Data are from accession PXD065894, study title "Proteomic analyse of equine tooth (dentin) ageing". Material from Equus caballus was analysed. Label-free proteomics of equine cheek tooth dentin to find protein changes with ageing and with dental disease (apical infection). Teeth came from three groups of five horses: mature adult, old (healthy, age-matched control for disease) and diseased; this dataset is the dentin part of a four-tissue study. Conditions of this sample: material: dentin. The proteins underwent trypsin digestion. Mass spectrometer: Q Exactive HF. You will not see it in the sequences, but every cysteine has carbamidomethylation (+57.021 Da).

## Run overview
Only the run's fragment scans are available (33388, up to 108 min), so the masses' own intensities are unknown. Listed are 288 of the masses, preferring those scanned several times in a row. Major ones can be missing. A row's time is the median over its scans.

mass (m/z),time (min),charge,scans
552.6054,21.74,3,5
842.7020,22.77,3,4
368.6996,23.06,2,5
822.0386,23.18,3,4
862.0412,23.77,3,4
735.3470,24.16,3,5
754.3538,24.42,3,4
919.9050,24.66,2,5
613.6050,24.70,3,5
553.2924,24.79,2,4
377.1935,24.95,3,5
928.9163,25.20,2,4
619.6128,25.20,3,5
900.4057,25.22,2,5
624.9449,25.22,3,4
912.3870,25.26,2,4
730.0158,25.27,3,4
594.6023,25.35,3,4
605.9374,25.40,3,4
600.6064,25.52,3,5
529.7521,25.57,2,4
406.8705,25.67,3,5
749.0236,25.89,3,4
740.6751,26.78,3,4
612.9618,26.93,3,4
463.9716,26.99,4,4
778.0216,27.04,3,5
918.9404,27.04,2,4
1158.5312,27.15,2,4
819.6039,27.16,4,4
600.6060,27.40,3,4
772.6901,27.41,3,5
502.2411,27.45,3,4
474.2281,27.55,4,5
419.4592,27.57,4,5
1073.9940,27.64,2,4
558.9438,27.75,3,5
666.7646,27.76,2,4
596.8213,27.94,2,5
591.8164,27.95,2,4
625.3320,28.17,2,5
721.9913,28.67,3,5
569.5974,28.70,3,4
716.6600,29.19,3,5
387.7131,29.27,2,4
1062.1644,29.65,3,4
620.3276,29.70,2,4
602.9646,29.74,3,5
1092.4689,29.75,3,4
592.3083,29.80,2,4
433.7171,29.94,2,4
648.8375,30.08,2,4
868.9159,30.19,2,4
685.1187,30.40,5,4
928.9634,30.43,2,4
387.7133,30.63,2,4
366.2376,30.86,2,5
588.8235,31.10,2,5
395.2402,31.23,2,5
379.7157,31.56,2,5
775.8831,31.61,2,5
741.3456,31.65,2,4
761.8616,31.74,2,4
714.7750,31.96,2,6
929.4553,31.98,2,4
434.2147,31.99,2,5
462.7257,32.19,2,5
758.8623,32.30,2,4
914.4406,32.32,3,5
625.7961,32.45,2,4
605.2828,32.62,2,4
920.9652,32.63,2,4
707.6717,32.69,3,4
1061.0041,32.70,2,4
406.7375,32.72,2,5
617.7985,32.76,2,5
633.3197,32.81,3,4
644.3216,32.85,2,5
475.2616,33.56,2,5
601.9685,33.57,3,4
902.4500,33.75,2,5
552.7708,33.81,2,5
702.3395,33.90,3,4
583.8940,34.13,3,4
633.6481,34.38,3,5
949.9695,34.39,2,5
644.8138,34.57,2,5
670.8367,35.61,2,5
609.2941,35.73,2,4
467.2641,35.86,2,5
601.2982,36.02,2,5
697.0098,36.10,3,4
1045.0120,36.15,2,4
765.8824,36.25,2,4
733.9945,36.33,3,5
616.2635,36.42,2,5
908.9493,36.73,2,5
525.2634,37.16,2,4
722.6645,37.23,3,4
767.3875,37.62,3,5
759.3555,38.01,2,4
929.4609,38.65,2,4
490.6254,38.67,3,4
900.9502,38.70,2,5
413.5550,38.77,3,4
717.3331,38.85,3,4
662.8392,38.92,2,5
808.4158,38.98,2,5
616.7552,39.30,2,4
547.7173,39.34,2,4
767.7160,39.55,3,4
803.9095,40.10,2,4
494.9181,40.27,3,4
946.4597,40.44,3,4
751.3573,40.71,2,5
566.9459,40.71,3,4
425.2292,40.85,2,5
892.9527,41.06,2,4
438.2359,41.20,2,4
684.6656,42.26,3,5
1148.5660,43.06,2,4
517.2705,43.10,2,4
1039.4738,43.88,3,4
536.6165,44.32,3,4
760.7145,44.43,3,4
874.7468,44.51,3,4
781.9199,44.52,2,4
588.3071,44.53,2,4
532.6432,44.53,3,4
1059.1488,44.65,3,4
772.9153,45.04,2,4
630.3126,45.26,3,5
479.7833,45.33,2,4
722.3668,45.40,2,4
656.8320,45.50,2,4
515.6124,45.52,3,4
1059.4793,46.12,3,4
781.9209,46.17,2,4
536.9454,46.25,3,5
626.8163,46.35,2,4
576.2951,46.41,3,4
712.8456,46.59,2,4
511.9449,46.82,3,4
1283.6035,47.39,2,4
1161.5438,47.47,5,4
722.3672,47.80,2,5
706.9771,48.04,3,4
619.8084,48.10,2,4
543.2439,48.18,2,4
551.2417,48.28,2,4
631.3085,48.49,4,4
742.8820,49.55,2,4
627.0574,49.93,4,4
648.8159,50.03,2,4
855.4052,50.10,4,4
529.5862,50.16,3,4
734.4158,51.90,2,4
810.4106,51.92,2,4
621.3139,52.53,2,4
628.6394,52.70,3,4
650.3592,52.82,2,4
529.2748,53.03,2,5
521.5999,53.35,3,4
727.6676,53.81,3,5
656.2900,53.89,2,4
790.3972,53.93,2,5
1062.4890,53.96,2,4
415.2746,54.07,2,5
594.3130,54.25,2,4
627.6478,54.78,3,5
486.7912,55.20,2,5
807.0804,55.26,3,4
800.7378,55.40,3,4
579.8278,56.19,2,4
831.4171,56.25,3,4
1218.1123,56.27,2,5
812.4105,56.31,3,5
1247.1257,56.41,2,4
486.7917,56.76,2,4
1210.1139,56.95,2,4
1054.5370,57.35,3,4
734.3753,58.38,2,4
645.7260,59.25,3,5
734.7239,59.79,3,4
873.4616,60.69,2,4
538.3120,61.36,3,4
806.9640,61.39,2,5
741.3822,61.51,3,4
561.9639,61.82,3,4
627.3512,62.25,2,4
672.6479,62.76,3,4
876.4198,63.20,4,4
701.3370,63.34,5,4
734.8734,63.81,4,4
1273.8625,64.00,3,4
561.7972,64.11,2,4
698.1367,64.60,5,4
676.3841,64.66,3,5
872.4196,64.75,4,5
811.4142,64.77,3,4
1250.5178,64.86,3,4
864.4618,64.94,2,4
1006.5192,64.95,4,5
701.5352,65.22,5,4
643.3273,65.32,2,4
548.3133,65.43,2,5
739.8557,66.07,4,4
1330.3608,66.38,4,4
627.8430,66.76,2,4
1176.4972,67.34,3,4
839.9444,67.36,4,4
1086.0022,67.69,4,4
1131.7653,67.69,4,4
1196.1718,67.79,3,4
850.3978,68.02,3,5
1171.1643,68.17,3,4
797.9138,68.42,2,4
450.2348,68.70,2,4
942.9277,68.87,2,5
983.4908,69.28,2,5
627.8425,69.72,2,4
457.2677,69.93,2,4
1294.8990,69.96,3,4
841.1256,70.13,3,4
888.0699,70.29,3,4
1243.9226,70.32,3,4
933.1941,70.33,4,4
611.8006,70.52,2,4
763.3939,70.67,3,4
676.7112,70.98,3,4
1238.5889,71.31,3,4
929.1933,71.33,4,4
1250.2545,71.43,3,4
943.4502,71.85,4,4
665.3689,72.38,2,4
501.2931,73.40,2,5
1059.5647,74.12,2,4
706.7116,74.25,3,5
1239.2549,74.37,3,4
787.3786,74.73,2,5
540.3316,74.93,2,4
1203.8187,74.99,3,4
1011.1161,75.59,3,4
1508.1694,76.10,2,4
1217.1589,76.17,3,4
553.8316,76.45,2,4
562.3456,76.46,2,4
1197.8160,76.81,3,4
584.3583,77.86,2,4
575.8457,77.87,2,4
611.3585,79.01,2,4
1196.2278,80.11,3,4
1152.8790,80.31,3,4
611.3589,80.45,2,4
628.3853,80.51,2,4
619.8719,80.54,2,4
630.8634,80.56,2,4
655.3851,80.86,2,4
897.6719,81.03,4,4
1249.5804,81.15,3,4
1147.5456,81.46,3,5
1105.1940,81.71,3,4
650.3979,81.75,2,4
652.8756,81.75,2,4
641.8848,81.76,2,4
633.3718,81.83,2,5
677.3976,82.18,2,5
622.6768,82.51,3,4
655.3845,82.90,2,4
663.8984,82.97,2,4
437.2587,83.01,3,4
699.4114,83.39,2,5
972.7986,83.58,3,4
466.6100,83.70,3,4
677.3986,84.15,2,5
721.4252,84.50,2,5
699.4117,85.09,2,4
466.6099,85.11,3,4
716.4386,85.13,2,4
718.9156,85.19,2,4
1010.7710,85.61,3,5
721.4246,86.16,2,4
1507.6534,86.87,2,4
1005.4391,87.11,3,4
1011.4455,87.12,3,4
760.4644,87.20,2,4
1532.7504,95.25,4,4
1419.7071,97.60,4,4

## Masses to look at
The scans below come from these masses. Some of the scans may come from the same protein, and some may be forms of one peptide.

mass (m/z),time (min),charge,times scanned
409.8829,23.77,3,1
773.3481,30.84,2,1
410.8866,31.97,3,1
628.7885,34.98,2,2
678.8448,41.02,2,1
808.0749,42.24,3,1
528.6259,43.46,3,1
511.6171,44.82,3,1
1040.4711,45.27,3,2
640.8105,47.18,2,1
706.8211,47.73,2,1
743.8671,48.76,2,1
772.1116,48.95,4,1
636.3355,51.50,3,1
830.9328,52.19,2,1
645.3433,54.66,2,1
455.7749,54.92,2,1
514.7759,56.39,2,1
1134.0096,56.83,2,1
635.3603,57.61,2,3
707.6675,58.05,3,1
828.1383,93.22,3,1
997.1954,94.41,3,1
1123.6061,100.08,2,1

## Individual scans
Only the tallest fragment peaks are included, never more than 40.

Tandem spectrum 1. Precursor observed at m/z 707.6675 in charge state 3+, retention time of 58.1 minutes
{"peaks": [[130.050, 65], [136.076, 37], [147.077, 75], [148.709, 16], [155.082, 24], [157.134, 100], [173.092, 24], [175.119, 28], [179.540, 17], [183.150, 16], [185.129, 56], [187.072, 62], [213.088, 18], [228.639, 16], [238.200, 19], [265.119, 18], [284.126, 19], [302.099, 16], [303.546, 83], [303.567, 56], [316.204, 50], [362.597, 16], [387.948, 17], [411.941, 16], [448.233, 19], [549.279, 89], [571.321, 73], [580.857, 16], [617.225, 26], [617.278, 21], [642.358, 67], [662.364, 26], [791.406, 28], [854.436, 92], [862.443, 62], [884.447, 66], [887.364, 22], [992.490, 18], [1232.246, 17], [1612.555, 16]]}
Proposed peptide: AIIESP[Oxidation]GGEMEEAELTSWR
Confidence in the match: tentative, 50%
Close rivals: AIIESPGGEM[Oxidation]EEAELTSWR - tentative, 40%
Protein: C4a anaphylatoxin (LOC100059239, A0A9L0R7H5)
Fragment annotation for the first candidate: [(157.134, "a2"), (175.119, "y1"), (185.129, "b2"), (448.233, "y3"), (549.279, "y4"), (617.225, "int(P[Oxidation]GGEME)"), (617.278, "y10-H2O++"), (662.364, "y5"), (791.406, "y6"), (862.443, "y7")]

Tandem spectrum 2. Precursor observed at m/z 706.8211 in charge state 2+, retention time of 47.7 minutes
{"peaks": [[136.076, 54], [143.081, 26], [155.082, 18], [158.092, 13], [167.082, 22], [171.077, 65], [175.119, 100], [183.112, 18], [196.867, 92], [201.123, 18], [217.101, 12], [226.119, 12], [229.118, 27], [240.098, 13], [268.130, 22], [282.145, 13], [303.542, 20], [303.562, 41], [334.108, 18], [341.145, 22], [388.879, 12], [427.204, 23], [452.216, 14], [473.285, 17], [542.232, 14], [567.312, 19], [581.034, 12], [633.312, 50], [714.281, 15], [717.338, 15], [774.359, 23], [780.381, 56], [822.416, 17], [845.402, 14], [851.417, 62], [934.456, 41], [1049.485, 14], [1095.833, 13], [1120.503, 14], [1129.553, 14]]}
Proposed peptide: LDADM[Oxidation]AFCANIR
Confidence in the match: firm, 99%
Protein: Procollagen-lysine,2-oxoglutarate 5-dioxygenase 1 (PLOD1, A0A9L0T8Q4)
Fragment annotation: [(158.092, "y1-NH3"), (175.119, "y1"), (201.123, "a2"), (229.118, "b2"), (282.145, "b3-H2O"), (334.108, "int(ADM[Oxidation])"), (473.285, "y4"), (633.312, "y5"), (780.381, "y6"), (851.417, "y7"), (934.456, "y8-CH4SO"), (1049.485, "y9-CH4SO")]

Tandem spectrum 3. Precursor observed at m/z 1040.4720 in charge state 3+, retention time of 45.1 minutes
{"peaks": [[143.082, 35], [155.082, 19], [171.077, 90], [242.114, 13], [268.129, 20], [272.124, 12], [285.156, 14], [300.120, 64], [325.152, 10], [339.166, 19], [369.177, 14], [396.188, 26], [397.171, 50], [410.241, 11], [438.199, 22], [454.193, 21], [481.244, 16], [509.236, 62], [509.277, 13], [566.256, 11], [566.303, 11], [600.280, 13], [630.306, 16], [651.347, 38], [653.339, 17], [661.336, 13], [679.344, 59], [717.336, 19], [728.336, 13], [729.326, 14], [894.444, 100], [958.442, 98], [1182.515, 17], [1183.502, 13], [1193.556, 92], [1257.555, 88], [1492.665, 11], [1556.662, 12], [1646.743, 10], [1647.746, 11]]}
Proposed peptide: no peptide assigned

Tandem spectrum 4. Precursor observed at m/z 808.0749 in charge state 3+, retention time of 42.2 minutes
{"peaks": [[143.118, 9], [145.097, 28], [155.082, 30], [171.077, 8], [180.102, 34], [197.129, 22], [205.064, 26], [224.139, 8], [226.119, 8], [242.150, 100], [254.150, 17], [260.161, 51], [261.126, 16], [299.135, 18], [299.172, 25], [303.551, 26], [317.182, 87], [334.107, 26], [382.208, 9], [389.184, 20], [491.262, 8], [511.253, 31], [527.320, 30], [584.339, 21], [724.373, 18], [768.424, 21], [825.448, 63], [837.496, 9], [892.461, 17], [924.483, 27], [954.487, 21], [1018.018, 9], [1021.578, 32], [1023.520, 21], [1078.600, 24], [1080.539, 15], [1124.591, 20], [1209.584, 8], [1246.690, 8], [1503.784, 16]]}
Proposed peptide: AGLM[Oxidation]GEP[Oxidation]GRP[Oxidation]GQVGLEGPSGPIGP[Oxidation]K
Confidence in the match: speculative, 35%
Protein: Collagen type XXII alpha 1 chain (COL22A1, A0A9L0TPS7), if the peptide is right
Fragment annotation: [(155.082, "int(GP)"), (171.077, "int(P[Oxidation]G)"), (205.064, "int(M[Oxidation]G)"), (224.139, "b3-H2O"), (242.150, "b3"), (260.161, "y2"), (261.126, "int(LM[Oxidation])"), (299.135, "int(P[Oxidation]GQ)"), (299.172, "y3-H2O"), (317.182, "y3"), (334.107, "int(M[Oxidation]GE)"), (382.208, "b5-CH4SO"), (389.184, "b4"), (511.253, "b6-CH4SO"), (527.320, "y5"), (584.339, "y6"), (768.424, "y8"), (825.448, "y9"), (924.483, "y19++"), (954.487, "y10"), (1124.591, "y12"), (1503.784, "y16-H2O")]

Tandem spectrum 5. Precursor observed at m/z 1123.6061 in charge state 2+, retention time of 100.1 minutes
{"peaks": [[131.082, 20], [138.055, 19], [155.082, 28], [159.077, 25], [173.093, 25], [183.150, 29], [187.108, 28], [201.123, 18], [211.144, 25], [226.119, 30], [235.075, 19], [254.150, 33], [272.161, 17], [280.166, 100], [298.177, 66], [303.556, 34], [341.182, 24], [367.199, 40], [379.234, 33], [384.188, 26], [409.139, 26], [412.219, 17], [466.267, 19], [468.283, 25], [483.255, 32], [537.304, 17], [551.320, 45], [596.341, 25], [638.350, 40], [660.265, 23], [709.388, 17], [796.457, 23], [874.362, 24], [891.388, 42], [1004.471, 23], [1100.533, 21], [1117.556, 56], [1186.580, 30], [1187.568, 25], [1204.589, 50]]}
Proposed peptide: SSM[Oxidation]SPTANVLLSPLSVATALSAL
Confidence in the match: tentative, 55%
Protein: Serpin family F member 1 (SERPINF1, A0A9L0TIY3), if the peptide is right
Fragment annotation: [(272.161, "y3-H2O"), (280.166, "int(LSP-H2O)"), (298.177, "int(LSP)"), (384.188, "int(PTAN)"), (409.139, "b4"), (468.283, "int(PLSVA)"), (483.255, "int(PTANV)"), (596.341, "int(PTANVL)"), (660.265, "b7-H2O"), (874.362, "b9-NH3"), (891.388, "b9"), (1004.471, "b10"), (1100.533, "b11-NH3"), (1117.556, "b11"), (1186.580, "b12-H2O"), (1187.568, "b12-NH3"), (1204.589, "b12")]

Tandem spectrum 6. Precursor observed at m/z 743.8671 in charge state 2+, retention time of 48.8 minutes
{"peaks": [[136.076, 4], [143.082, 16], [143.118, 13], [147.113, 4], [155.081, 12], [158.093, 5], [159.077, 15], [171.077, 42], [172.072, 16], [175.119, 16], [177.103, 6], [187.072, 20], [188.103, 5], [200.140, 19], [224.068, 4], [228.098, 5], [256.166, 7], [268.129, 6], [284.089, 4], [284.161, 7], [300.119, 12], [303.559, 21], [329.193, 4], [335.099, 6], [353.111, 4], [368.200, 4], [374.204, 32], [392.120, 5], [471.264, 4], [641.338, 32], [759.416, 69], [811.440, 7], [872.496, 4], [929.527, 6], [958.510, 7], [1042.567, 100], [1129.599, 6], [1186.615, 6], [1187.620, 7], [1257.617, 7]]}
Proposed peptide: GENGSP[Oxidation]GLP[Oxidation]GFLGPR
Confidence in the match: fair, 75%
Protein: Collagen type XXII alpha 1 chain (COL22A1, A0A9L0TPS7), if the peptide is right
Fragment annotation: [(143.082, "int(P[Oxidation]G-CO)"), (155.081, "int(GP)"), (158.093, "y1-NH3"), (159.077, "a2"), (171.077, "int(P[Oxidation]G)"), (172.072, "int(NG)"), (175.119, "y1"), (187.072, "b2"), (284.089, "b3-NH3"), (284.161, "int(P[Oxidation]GL)"), (329.193, "y3"), (759.416, "y7"), (872.496, "y8"), (929.527, "y9"), (1042.567, "y10"), (1129.599, "y11"), (1186.615, "y12"), (1187.620, "y12 isotope")]

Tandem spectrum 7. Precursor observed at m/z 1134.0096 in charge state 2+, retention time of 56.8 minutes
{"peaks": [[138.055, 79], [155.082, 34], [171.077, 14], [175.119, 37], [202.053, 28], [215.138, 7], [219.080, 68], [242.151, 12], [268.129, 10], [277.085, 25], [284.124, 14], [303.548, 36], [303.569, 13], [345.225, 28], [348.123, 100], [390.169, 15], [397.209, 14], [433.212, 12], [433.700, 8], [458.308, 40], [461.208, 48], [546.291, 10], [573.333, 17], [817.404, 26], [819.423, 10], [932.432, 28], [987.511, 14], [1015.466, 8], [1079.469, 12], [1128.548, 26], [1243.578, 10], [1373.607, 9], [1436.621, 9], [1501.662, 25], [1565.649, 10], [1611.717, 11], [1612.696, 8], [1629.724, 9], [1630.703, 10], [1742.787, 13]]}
Proposed peptide: AM[Oxidation]ELLQEEDLM[Oxidation]DEDDIAVR
Confidence in the match: firm, 99%
Protein: C4a anaphylatoxin (LOC100059239, A0A9L0R7H5)
Fragment annotation: [(155.082, "b2-CH4SO"), (175.119, "y1"), (219.080, "b2"), (242.151, "int(LQ)"), (277.085, "int(M[Oxidation]E)"), (284.124, "b3-CH4SO"), (345.225, "y3"), (348.123, "b3"), (390.169, "int(M[Oxidation]EL)"), (397.209, "b4-CH4SO"), (433.212, "a4"), (458.308, "y4"), (461.208, "b4"), (573.333, "y5"), (817.404, "y7"), (932.432, "y8"), (1015.466, "y9-CH4SO"), (1079.469, "y9"), (1128.548, "y10-CH4SO"), (1243.578, "y11-CH4SO"), (1436.621, "y12"), (1501.662, "y13-CH4SO"), (1629.724, "y14-CH4SO")]

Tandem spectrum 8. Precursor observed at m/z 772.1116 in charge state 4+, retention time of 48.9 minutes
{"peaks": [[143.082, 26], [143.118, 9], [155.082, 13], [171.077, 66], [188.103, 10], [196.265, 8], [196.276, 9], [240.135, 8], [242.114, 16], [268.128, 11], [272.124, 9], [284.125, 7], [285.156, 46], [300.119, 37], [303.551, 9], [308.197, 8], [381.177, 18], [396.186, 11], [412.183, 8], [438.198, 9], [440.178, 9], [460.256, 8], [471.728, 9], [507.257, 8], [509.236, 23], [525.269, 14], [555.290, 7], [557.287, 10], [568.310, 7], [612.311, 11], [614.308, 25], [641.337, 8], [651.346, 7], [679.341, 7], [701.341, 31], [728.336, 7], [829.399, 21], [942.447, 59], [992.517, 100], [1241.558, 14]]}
Proposed peptide: GGGEYGETWHKGGILANKQNCFDDFQR selected as M+1
Confidence in the match: speculative, 30%
Protein: Prolyl endopeptidase (PREP, A0A9L0R1L6), if the peptide is right
Fragment annotation: no ion series assigned

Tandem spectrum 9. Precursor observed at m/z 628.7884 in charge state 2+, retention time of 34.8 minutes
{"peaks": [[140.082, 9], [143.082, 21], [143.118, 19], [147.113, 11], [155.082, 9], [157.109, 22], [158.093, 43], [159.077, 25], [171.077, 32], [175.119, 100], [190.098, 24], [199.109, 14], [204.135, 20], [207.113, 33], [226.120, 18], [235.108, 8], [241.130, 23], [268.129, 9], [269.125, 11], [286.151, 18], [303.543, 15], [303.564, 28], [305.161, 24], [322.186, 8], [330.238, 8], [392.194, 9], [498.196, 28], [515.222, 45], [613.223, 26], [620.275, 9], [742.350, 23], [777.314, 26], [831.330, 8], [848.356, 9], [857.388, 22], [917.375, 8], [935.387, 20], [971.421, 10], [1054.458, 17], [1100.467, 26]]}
Proposed peptide: RENDDFASFR
Confidence in the match: firm, 99%
Protein: Histidine-rich glycoprotein (hrg, A0A915VF08)
Fragment annotation: [(157.109, "y1-H2O"), (158.093, "y1-NH3"), (159.077, "int(AS)"), (175.119, "y1"), (207.113, "int(SF-CO)"), (235.108, "int(SF)"), (269.125, "b2-NH3"), (286.151, "b2"), (305.161, "y2-NH3"), (322.186, "y2"), (392.194, "y3-NH3"), (498.196, "b4-NH3"), (515.222, "b4"), (613.223, "b5-NH3"), (620.275, "prec-NH3++"), (742.350, "y6"), (777.314, "b6"), (831.330, "b7-NH3"), (848.356, "b7"), (857.388, "y7"), (917.375, "b8-H2O"), (935.387, "b8"), (971.421, "y8"), (1100.467, "y9")]

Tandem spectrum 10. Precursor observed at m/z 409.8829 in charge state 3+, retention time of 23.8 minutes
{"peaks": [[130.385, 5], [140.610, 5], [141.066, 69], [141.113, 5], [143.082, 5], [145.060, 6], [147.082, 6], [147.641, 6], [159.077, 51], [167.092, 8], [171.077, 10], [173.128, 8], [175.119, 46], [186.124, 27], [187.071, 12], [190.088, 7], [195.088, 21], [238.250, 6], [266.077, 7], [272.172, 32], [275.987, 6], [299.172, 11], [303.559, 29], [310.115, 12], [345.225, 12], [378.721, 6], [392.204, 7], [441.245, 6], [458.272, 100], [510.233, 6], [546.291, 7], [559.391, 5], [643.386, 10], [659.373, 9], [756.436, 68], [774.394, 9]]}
Proposed peptide: GEDGLP[Oxidation]GKP[Oxidation]GLR
Confidence in the match: fair, 75%
Protein: Collagen type XXII alpha 1 chain (COL22A1, A0A9L0TPS7), if the peptide is right
Fragment annotation: [(143.082, "int(P[Oxidation]G-CO)"), (159.077, "a2"), (171.077, "int(P[Oxidation]G)"), (175.119, "y1"), (186.124, "int(GK)"), (187.071, "b2"), (299.172, "int(P[Oxidation]GK)"), (345.225, "y3"), (378.721, "y7++"), (441.245, "y4-NH3"), (458.272, "y4"), (643.386, "y6"), (756.436, "y7")]

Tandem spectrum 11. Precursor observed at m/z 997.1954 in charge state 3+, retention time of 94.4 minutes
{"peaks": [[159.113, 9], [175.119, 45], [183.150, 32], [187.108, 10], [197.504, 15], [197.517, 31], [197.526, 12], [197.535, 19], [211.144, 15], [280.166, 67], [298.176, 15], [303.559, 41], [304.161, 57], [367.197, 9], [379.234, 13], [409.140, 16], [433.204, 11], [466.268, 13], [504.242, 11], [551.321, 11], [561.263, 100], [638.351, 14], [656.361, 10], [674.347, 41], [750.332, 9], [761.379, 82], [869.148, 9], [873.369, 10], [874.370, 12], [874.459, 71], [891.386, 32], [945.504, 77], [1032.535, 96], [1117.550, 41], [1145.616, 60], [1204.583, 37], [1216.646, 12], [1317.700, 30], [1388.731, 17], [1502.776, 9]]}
Proposed peptide: SSM[Oxidation]SPTANVLLSPLSVATALSALSLGAEQ[Deamidated]R selected as M+1
Confidence in the match: good, 90%
Protein: Serpin family F member 1 (SERPINF1, A0A9L0TIY3)
Fragment annotation: [(159.113, "int(SV-CO)"), (175.119, "y1"), (183.150, "int(PL-CO)"), (187.108, "int(SV)"), (211.144, "int(PL)"), (280.166, "int(LSP-H2O)"), (298.176, "int(LSP)"), (304.161, "y2"), (409.140, "b4"), (433.204, "y3"), (504.242, "y4"), (561.263, "y5"), (674.347, "y6"), (761.379, "y7"), (873.369, "b9-H2O"), (874.370, "b9-NH3"), (874.459, "y8"), (891.386, "b9"), (945.504, "y9"), (1032.535, "y10"), (1117.550, "b11"), (1145.616, "y11"), (1204.583, "b12"), (1216.646, "y12"), (1317.700, "y13"), (1388.731, "y14")]

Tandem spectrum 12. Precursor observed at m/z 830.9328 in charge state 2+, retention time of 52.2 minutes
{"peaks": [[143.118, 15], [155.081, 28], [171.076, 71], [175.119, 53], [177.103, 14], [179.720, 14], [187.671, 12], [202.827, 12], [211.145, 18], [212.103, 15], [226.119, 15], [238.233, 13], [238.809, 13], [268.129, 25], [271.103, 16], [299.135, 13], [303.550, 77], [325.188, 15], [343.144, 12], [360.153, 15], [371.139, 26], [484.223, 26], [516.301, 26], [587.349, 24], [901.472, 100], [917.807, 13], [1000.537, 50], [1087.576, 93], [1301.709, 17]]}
Proposed peptide: SGSGATLSVAGADVQ[Deamidated]ALR
Confidence in the match: good, 85%
Protein: Sulfhydryl oxidase (QSOX1, A0A9L0RP87)
Fragment annotation: [(175.119, "y1"), (271.103, "b4-H2O"), (360.153, "b5"), (587.349, "y5"), (901.472, "y9"), (1000.537, "y10"), (1087.576, "y11"), (1301.709, "y13")]

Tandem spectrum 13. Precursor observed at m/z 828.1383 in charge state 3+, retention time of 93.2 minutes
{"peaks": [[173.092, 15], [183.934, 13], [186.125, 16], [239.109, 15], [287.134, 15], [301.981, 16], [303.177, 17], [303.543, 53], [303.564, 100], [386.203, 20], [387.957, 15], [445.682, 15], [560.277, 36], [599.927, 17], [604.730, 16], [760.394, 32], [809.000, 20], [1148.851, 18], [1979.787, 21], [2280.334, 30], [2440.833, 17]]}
Proposed peptide: TANVLLSPLSVATALSALSLGAEQR
Confidence in the match: good, 90%
Protein: Serpin family F member 1 (SERPINF1, A0A9L0TIY3)
Fragment annotation: [(173.092, "b2"), (287.134, "b3"), (303.177, "y2"), (386.203, "b4"), (560.277, "y5"), (760.394, "y7")]

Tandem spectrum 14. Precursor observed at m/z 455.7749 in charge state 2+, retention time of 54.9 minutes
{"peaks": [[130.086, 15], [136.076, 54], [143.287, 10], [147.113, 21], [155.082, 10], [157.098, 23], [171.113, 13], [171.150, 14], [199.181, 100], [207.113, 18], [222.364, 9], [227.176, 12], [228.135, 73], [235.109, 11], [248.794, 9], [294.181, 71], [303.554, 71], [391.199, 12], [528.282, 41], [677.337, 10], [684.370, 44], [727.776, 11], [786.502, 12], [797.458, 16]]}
Proposed peptide: LLGVAYFK
Confidence in the match: firm, 99%
Protein: Serpin family F member 1 (SERPINF1, A0A9L0TIY3)
Fragment annotation: [(130.086, "y1-NH3"), (136.076, "immonium Y"), (147.113, "y1"), (157.098, "int(GV)"), (171.113, "int(LG)"), (199.181, "a2"), (207.113, "int(AY-CO)"), (227.176, "b2"), (228.135, "int(GVA)"), (235.109, "int(AY)"), (294.181, "y2"), (391.199, "int(GVAY)"), (528.282, "y4"), (684.370, "y6"), (797.458, "y7")]

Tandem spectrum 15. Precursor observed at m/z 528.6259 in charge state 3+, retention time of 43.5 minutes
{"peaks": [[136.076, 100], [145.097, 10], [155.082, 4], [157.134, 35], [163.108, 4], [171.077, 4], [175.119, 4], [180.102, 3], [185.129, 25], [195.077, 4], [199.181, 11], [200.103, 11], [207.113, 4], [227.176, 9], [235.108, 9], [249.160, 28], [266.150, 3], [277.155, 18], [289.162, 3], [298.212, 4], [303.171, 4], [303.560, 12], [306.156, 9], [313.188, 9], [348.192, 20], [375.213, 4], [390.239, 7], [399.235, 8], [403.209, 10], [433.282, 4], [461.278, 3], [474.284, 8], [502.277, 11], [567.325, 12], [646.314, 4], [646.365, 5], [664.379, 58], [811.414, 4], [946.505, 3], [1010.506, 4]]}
Proposed peptide: LAYLLAQM[Oxidation]PPAH[Oxidation]VK
Confidence in the match: speculative, 20%
Close rivals: LAYLLAQM[Oxidation]PP[Oxidation]AHVK - speculative, 10%
Protein: Collagen type XXII alpha 1 chain (COL22A1, A0A9L0TPS7), if the peptide is right
Fragment annotation for the first candidate: [(136.076, "immonium Y"), (157.134, "a2"), (185.129, "b2"), (199.181, "int(LL-CO)"), (200.103, "int(AQ)"), (207.113, "int(AY-CO)"), (227.176, "int(LL)"), (235.108, "int(AY)"), (249.160, "int(YL-CO)"), (266.150, "int(PPA)"), (277.155, "int(YL)"), (298.212, "int(LLA)"), (313.188, "int(LAQ)"), (348.192, "b3"), (390.239, "int(YLL)"), (399.235, "y3"), (433.282, "a4"), (461.278, "b4"), (567.325, "y5"), (664.379, "y6"), (811.414, "y7"), (946.505, "y9-CH4SO"), (1010.506, "y9")]

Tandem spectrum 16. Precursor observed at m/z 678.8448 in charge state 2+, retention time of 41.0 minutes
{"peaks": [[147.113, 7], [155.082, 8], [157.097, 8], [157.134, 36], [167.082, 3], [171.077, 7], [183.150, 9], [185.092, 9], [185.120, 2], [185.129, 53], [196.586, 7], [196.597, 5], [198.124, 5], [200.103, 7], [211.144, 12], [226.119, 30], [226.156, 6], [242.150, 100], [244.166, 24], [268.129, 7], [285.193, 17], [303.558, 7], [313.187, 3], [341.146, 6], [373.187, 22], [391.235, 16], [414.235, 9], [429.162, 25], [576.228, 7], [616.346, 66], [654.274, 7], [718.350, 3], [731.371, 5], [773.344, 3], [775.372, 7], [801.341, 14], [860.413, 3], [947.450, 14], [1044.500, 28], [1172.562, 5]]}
Proposed peptide: LAGAPSEDPQFPK
Confidence in the match: firm, 99%
Protein: Sulfhydryl oxidase (QSOX1, A0A9L0RP87)
Fragment annotation: [(147.113, "y1"), (157.097, "int(PS-CO)"), (157.134, "a2"), (167.082, "int(PS-H2O)"), (185.092, "int(PS)"), (185.129, "b2"), (198.124, "int(PQ-CO)"), (200.103, "int(AGA)"), (226.119, "int(PQ)"), (226.156, "y2-H2O"), (242.150, "b3"), (244.166, "y2"), (285.193, "a4"), (313.187, "b4"), (341.146, "int(DPQ)"), (373.187, "int(PQF)"), (391.235, "y3"), (429.162, "int(PSED)"), (616.346, "y5"), (654.274, "int(PSEDPQ)"), (731.371, "y6"), (860.413, "y7"), (947.450, "y8"), (1044.500, "y9"), (1172.562, "y11")]

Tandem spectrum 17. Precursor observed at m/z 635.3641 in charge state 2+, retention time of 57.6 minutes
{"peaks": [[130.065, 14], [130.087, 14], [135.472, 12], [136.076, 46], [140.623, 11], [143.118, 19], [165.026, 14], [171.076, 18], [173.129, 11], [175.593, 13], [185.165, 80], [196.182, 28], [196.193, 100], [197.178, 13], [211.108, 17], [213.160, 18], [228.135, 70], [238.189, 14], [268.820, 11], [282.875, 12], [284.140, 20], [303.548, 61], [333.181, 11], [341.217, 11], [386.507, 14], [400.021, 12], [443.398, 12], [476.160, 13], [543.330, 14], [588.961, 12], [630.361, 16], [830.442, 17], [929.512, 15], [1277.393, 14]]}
Proposed peptide: VQLVAESPWLK
Confidence in the match: firm, 99%
Protein: C4a anaphylatoxin (LOC100059239, A0A9L0R7H5)
Fragment annotation: [(130.087, "y1-NH3"), (211.108, "b2-NH3"), (228.135, "b2"), (341.217, "b3"), (543.330, "y4"), (630.361, "y5"), (830.442, "y7"), (929.512, "y8")]

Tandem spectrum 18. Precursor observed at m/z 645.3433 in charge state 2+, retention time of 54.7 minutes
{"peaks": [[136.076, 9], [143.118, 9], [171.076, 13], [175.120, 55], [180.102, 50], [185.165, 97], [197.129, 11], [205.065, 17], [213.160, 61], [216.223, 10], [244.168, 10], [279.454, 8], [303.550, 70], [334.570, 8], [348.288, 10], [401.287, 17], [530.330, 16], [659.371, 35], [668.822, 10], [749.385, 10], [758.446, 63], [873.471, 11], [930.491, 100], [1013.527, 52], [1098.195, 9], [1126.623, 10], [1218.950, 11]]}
Proposed peptide: VLM[Oxidation]GDVEELIR
Confidence in the match: firm, 99%
Protein: Carboxypeptidase B2 (CPB2, A0A5F5PLV2)
Fragment annotation: [(175.120, "y1"), (185.165, "a2"), (205.065, "int(M[Oxidation]G)"), (213.160, "b2"), (401.287, "y3"), (530.330, "y4"), (659.371, "y5"), (758.446, "y6"), (873.471, "y7"), (930.491, "y8"), (1013.527, "y9-CH4SO")]

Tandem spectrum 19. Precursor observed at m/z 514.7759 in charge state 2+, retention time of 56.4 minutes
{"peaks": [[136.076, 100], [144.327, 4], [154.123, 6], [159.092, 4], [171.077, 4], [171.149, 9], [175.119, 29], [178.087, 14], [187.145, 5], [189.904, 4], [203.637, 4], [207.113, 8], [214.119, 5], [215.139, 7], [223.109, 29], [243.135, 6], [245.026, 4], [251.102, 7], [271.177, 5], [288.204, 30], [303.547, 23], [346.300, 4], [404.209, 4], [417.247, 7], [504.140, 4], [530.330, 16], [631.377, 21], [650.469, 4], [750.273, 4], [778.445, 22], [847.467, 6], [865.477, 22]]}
Proposed peptide: YSFTIELR
Confidence in the match: firm, 99%
Protein: Carboxypeptidase B2 (CPB2, A0A5F5PLV2)
Fragment annotation: [(136.076, "immonium Y"), (175.119, "y1"), (187.145, "int(TI-CO)"), (215.139, "int(TI)"), (223.109, "a2"), (243.135, "int(IE)"), (251.102, "b2"), (271.177, "y2-NH3"), (288.204, "y2"), (417.247, "y3"), (530.330, "y4"), (631.377, "y5"), (778.445, "y6"), (847.467, "y7-H2O"), (865.477, "y7")]

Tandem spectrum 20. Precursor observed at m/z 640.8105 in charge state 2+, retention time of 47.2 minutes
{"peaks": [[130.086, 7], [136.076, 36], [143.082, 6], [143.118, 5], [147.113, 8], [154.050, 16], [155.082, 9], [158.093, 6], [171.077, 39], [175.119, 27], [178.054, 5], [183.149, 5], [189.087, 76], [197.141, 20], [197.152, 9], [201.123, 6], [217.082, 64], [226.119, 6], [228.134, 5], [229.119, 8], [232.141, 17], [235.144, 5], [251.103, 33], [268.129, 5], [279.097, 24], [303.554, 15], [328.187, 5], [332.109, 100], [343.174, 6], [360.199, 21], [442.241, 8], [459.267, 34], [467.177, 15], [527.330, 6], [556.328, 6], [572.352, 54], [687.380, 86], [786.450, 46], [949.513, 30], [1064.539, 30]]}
Proposed peptide: SEDYVDIVQGR
Confidence in the match: firm, 99%
Protein: Procollagen-lysine,2-oxoglutarate 5-dioxygenase 1 (PLOD1, A0A9L0T8Q4)
Fragment annotation: [(136.076, "immonium Y"), (158.093, "y1-NH3"), (175.119, "y1"), (189.087, "a2"), (201.123, "int(DI-CO)"), (217.082, "b2"), (228.134, "int(VQ)"), (229.119, "int(DI)"), (232.141, "y2"), (251.103, "int(DY-CO)"), (279.097, "int(DY)"), (328.187, "int(VDI)"), (332.109, "b3"), (343.174, "y3-NH3"), (360.199, "y3"), (442.241, "y4-NH3"), (459.267, "y4"), (572.352, "y5"), (687.380, "y6"), (786.450, "y7"), (949.513, "y8"), (1064.539, "y9")]

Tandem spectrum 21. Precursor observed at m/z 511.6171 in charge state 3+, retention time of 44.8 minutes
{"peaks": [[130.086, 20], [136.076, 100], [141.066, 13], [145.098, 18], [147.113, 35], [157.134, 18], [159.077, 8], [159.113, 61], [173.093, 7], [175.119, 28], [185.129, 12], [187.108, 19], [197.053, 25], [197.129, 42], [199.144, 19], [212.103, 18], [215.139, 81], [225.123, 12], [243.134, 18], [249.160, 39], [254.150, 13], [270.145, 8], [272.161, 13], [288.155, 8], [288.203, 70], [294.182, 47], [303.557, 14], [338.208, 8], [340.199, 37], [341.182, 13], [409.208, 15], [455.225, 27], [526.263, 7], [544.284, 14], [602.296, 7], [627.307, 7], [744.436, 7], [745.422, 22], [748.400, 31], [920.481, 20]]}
Proposed peptide: ELLASVTAPNKN[Deamidated]FK
Confidence in the match: good, 85%
Protein: Serpin family F member 1 (SERPINF1, A0A9L0TIY3)
Fragment annotation: [(130.086, "y1-NH3"), (147.113, "y1"), (215.139, "a2"), (225.123, "b2-H2O"), (243.134, "b2"), (254.150, "int(LAS-H2O)"), (270.145, "int(TAP)"), (272.161, "int(LAS)"), (288.155, "int(SVT)"), (294.182, "y2"), (338.208, "b3-H2O"), (340.199, "int(PNK)"), (409.208, "y3"), (455.225, "int(PNKN[Deamidated])"), (602.296, "int(PNKN[Deamidated]F)"), (748.400, "y6"), (920.481, "y8")]

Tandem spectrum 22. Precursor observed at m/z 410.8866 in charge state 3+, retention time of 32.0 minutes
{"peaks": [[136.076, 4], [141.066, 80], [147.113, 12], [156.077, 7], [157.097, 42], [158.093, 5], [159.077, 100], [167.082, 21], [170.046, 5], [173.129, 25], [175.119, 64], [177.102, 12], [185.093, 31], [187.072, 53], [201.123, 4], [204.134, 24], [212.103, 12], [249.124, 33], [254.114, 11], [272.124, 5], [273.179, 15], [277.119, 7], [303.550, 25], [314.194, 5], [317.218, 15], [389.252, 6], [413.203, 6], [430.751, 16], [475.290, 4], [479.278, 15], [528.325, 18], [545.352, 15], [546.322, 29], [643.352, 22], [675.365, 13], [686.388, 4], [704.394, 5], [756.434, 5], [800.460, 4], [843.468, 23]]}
Proposed peptide: GESPSLDTLRR
Confidence in the match: firm, 99%
Protein: Collagen type XXII alpha 1 chain (COL22A1, A0A9L0TPS7)
Fragment annotation: [(157.097, "int(SP-CO)"), (158.093, "y1-NH3"), (159.077, "a2"), (167.082, "int(SP-H2O)"), (173.129, "int(SL-CO)"), (175.119, "y1"), (185.093, "int(SP)"), (187.072, "b2"), (201.123, "int(SL)"), (254.114, "int(SPS-H2O)"), (272.124, "int(SPS)"), (273.179, "y4++"), (314.194, "y2-NH3"), (413.203, "int(PSLD)"), (430.751, "y7++"), (479.278, "y8++"), (528.325, "y4-NH3"), (545.352, "y4"), (643.352, "y5-NH3"), (756.434, "y6-NH3"), (843.468, "y7-NH3")]

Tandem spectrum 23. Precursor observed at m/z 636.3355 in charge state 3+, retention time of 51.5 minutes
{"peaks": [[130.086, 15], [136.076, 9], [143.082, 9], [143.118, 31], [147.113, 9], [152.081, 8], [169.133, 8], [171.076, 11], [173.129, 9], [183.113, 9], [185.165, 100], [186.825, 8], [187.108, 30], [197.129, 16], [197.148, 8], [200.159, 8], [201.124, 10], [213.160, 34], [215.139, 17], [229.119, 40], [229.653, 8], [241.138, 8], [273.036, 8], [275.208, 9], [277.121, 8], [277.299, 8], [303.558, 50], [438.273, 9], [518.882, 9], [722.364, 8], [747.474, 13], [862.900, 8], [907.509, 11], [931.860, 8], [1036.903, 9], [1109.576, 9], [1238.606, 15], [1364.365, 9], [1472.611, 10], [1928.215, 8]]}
Proposed peptide: LVLDVEESDCPVLYKK
Confidence in the match: firm, 99%
Protein: Histidine-rich glycoprotein (hrg, A0A915VF08)
Fragment annotation: [(130.086, "y1-NH3"), (136.076, "immonium Y"), (147.113, "y1"), (185.165, "a2"), (213.160, "b2"), (275.208, "y2"), (438.273, "y3"), (747.474, "y6"), (907.509, "y7"), (1109.576, "y9"), (1238.606, "y10")]

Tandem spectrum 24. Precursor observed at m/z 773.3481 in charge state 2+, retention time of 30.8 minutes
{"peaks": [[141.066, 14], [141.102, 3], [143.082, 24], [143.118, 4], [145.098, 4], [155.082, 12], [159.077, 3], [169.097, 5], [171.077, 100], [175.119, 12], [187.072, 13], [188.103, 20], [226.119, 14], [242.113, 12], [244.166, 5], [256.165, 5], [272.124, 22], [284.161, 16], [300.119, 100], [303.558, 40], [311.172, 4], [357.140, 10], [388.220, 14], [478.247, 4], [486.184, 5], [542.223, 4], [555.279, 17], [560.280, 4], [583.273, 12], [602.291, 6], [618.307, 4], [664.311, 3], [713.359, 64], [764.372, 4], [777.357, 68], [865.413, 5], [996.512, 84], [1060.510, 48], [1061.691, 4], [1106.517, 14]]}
Proposed peptide: GEP[Oxidation]GEP[Oxidation]GLP[Oxidation]GEVGM[Oxidation]R
Confidence in the match: fair, 75%
Protein: Collagen type XXII alpha 1 chain (COL22A1, A0A9L0TPS7), if the peptide is right
Fragment annotation: [(159.077, "a2"), (175.119, "y1"), (187.072, "b2"), (272.124, "a3"), (284.161, "int(P[Oxidation]GL)"), (300.119, "b3"), (357.140, "b4"), (478.247, "y4"), (486.184, "b5"), (583.273, "int(P[Oxidation]GEP[Oxidation]GL)"), (664.311, "y6"), (713.359, "y7-CH4SO"), (777.357, "y7"), (996.512, "y10-CH4SO"), (1060.510, "y10")]

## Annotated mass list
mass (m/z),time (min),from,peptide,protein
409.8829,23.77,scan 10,GEDGLP[Oxidation]GKP[Oxidation]GLR (uncertain),"COL22A1, if the peptide is right"
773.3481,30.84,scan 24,GEP[Oxidation]GEP[Oxidation]GLP[Oxidation]GEVGM[Oxidation]R (uncertain),"COL22A1, if the peptide is right"
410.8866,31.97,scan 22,GESPSLDTLRR,COL22A1
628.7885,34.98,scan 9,RENDDFASFR,hrg
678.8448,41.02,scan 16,LAGAPSEDPQFPK,QSOX1
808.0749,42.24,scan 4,AGLM[Oxidation]GEP[Oxidation]GRP[Oxidation]GQVGLEGPSGPIGP[Oxidation]K (only a guess),"COL22A1, if the peptide is right"
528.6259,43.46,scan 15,LAYLLAQM[Oxidation]PPAH[Oxidation]VK (only a guess),"COL22A1, if the peptide is right"
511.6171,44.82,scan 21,ELLASVTAPNKN[Deamidated]FK,SERPINF1
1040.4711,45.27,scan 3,unknown,-
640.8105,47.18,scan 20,SEDYVDIVQGR,PLOD1
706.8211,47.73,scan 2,LDADM[Oxidation]AFCANIR,PLOD1
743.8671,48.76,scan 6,GENGSP[Oxidation]GLP[Oxidation]GFLGPR (uncertain),"COL22A1, if the peptide is right"
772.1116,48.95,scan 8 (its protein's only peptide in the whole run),GGGEYGETWHKGGILANKQNCFDDFQR selected as M+1 (only a guess),"PREP, if the peptide is right (rests on one peptide)"
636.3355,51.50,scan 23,LVLDVEESDCPVLYKK,hrg
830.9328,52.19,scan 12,SGSGATLSVAGADVQ[Deamidated]ALR,QSOX1
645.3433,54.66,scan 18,VLM[Oxidation]GDVEELIR,CPB2
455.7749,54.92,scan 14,LLGVAYFK,SERPINF1
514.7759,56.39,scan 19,YSFTIELR,CPB2
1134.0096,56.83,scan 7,AM[Oxidation]ELLQEEDLM[Oxidation]DEDDIAVR,C4a anaphylatoxin (A0A9L0R7H5)
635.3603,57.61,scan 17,VQLVAESPWLK,C4a anaphylatoxin (A0A9L0R7H5)
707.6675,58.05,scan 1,AIIESP[Oxidation]GGEMEEAELTSWR (site uncertain),C4a anaphylatoxin (A0A9L0R7H5)
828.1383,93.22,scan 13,TANVLLSPLSVATALSALSLGAEQR,SERPINF1
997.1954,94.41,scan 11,SSM[Oxidation]SPTANVLLSPLSVATALSALSLGAEQ[Deamidated]R selected as M+1,SERPINF1
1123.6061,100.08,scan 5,SSM[Oxidation]SPTANVLLSPLSVATALSAL (uncertain),"SERPINF1, if the peptide is right"

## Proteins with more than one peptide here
- Scans 1, 7 and 17: 3 peptides of C4a anaphylatoxin (LOC100059239, A0A9L0R7H5). These scans cover residues 108-118, 343-361 and 757-775 of its 1744 residues.
- Scans 2 and 20: 2 peptides of Procollagen-lysine,2-oxoglutarate 5-dioxygenase 1 (PLOD1, A0A9L0T8Q4). These scans cover residues 419-429 and 465-476 of its 715 residues.
- Scans 9 and 23: 2 peptides of Histidine-rich glycoprotein (hrg, A0A915VF08). These scans cover residues 72-87 and 170-179 of its 509 residues.
- Scans 11, 13, 14 and 21: 4 peptides of Serpin family F member 1 (SERPINF1, A0A9L0TIY3). These scans cover residues 79-108, 133-146 and 216-223 of its 426 residues. Scan 5 may belong here too.
- Scans 12 and 16: 2 peptides of Sulfhydryl oxidase (QSOX1, A0A9L0RP87). These scans cover residues 129-146 and 446-458 of its 711 residues.
- Scans 18 and 19: 2 peptides of Carboxypeptidase B2 (CPB2, A0A5F5PLV2). These scans cover residues 93-103 and 416-423 of its 459 residues.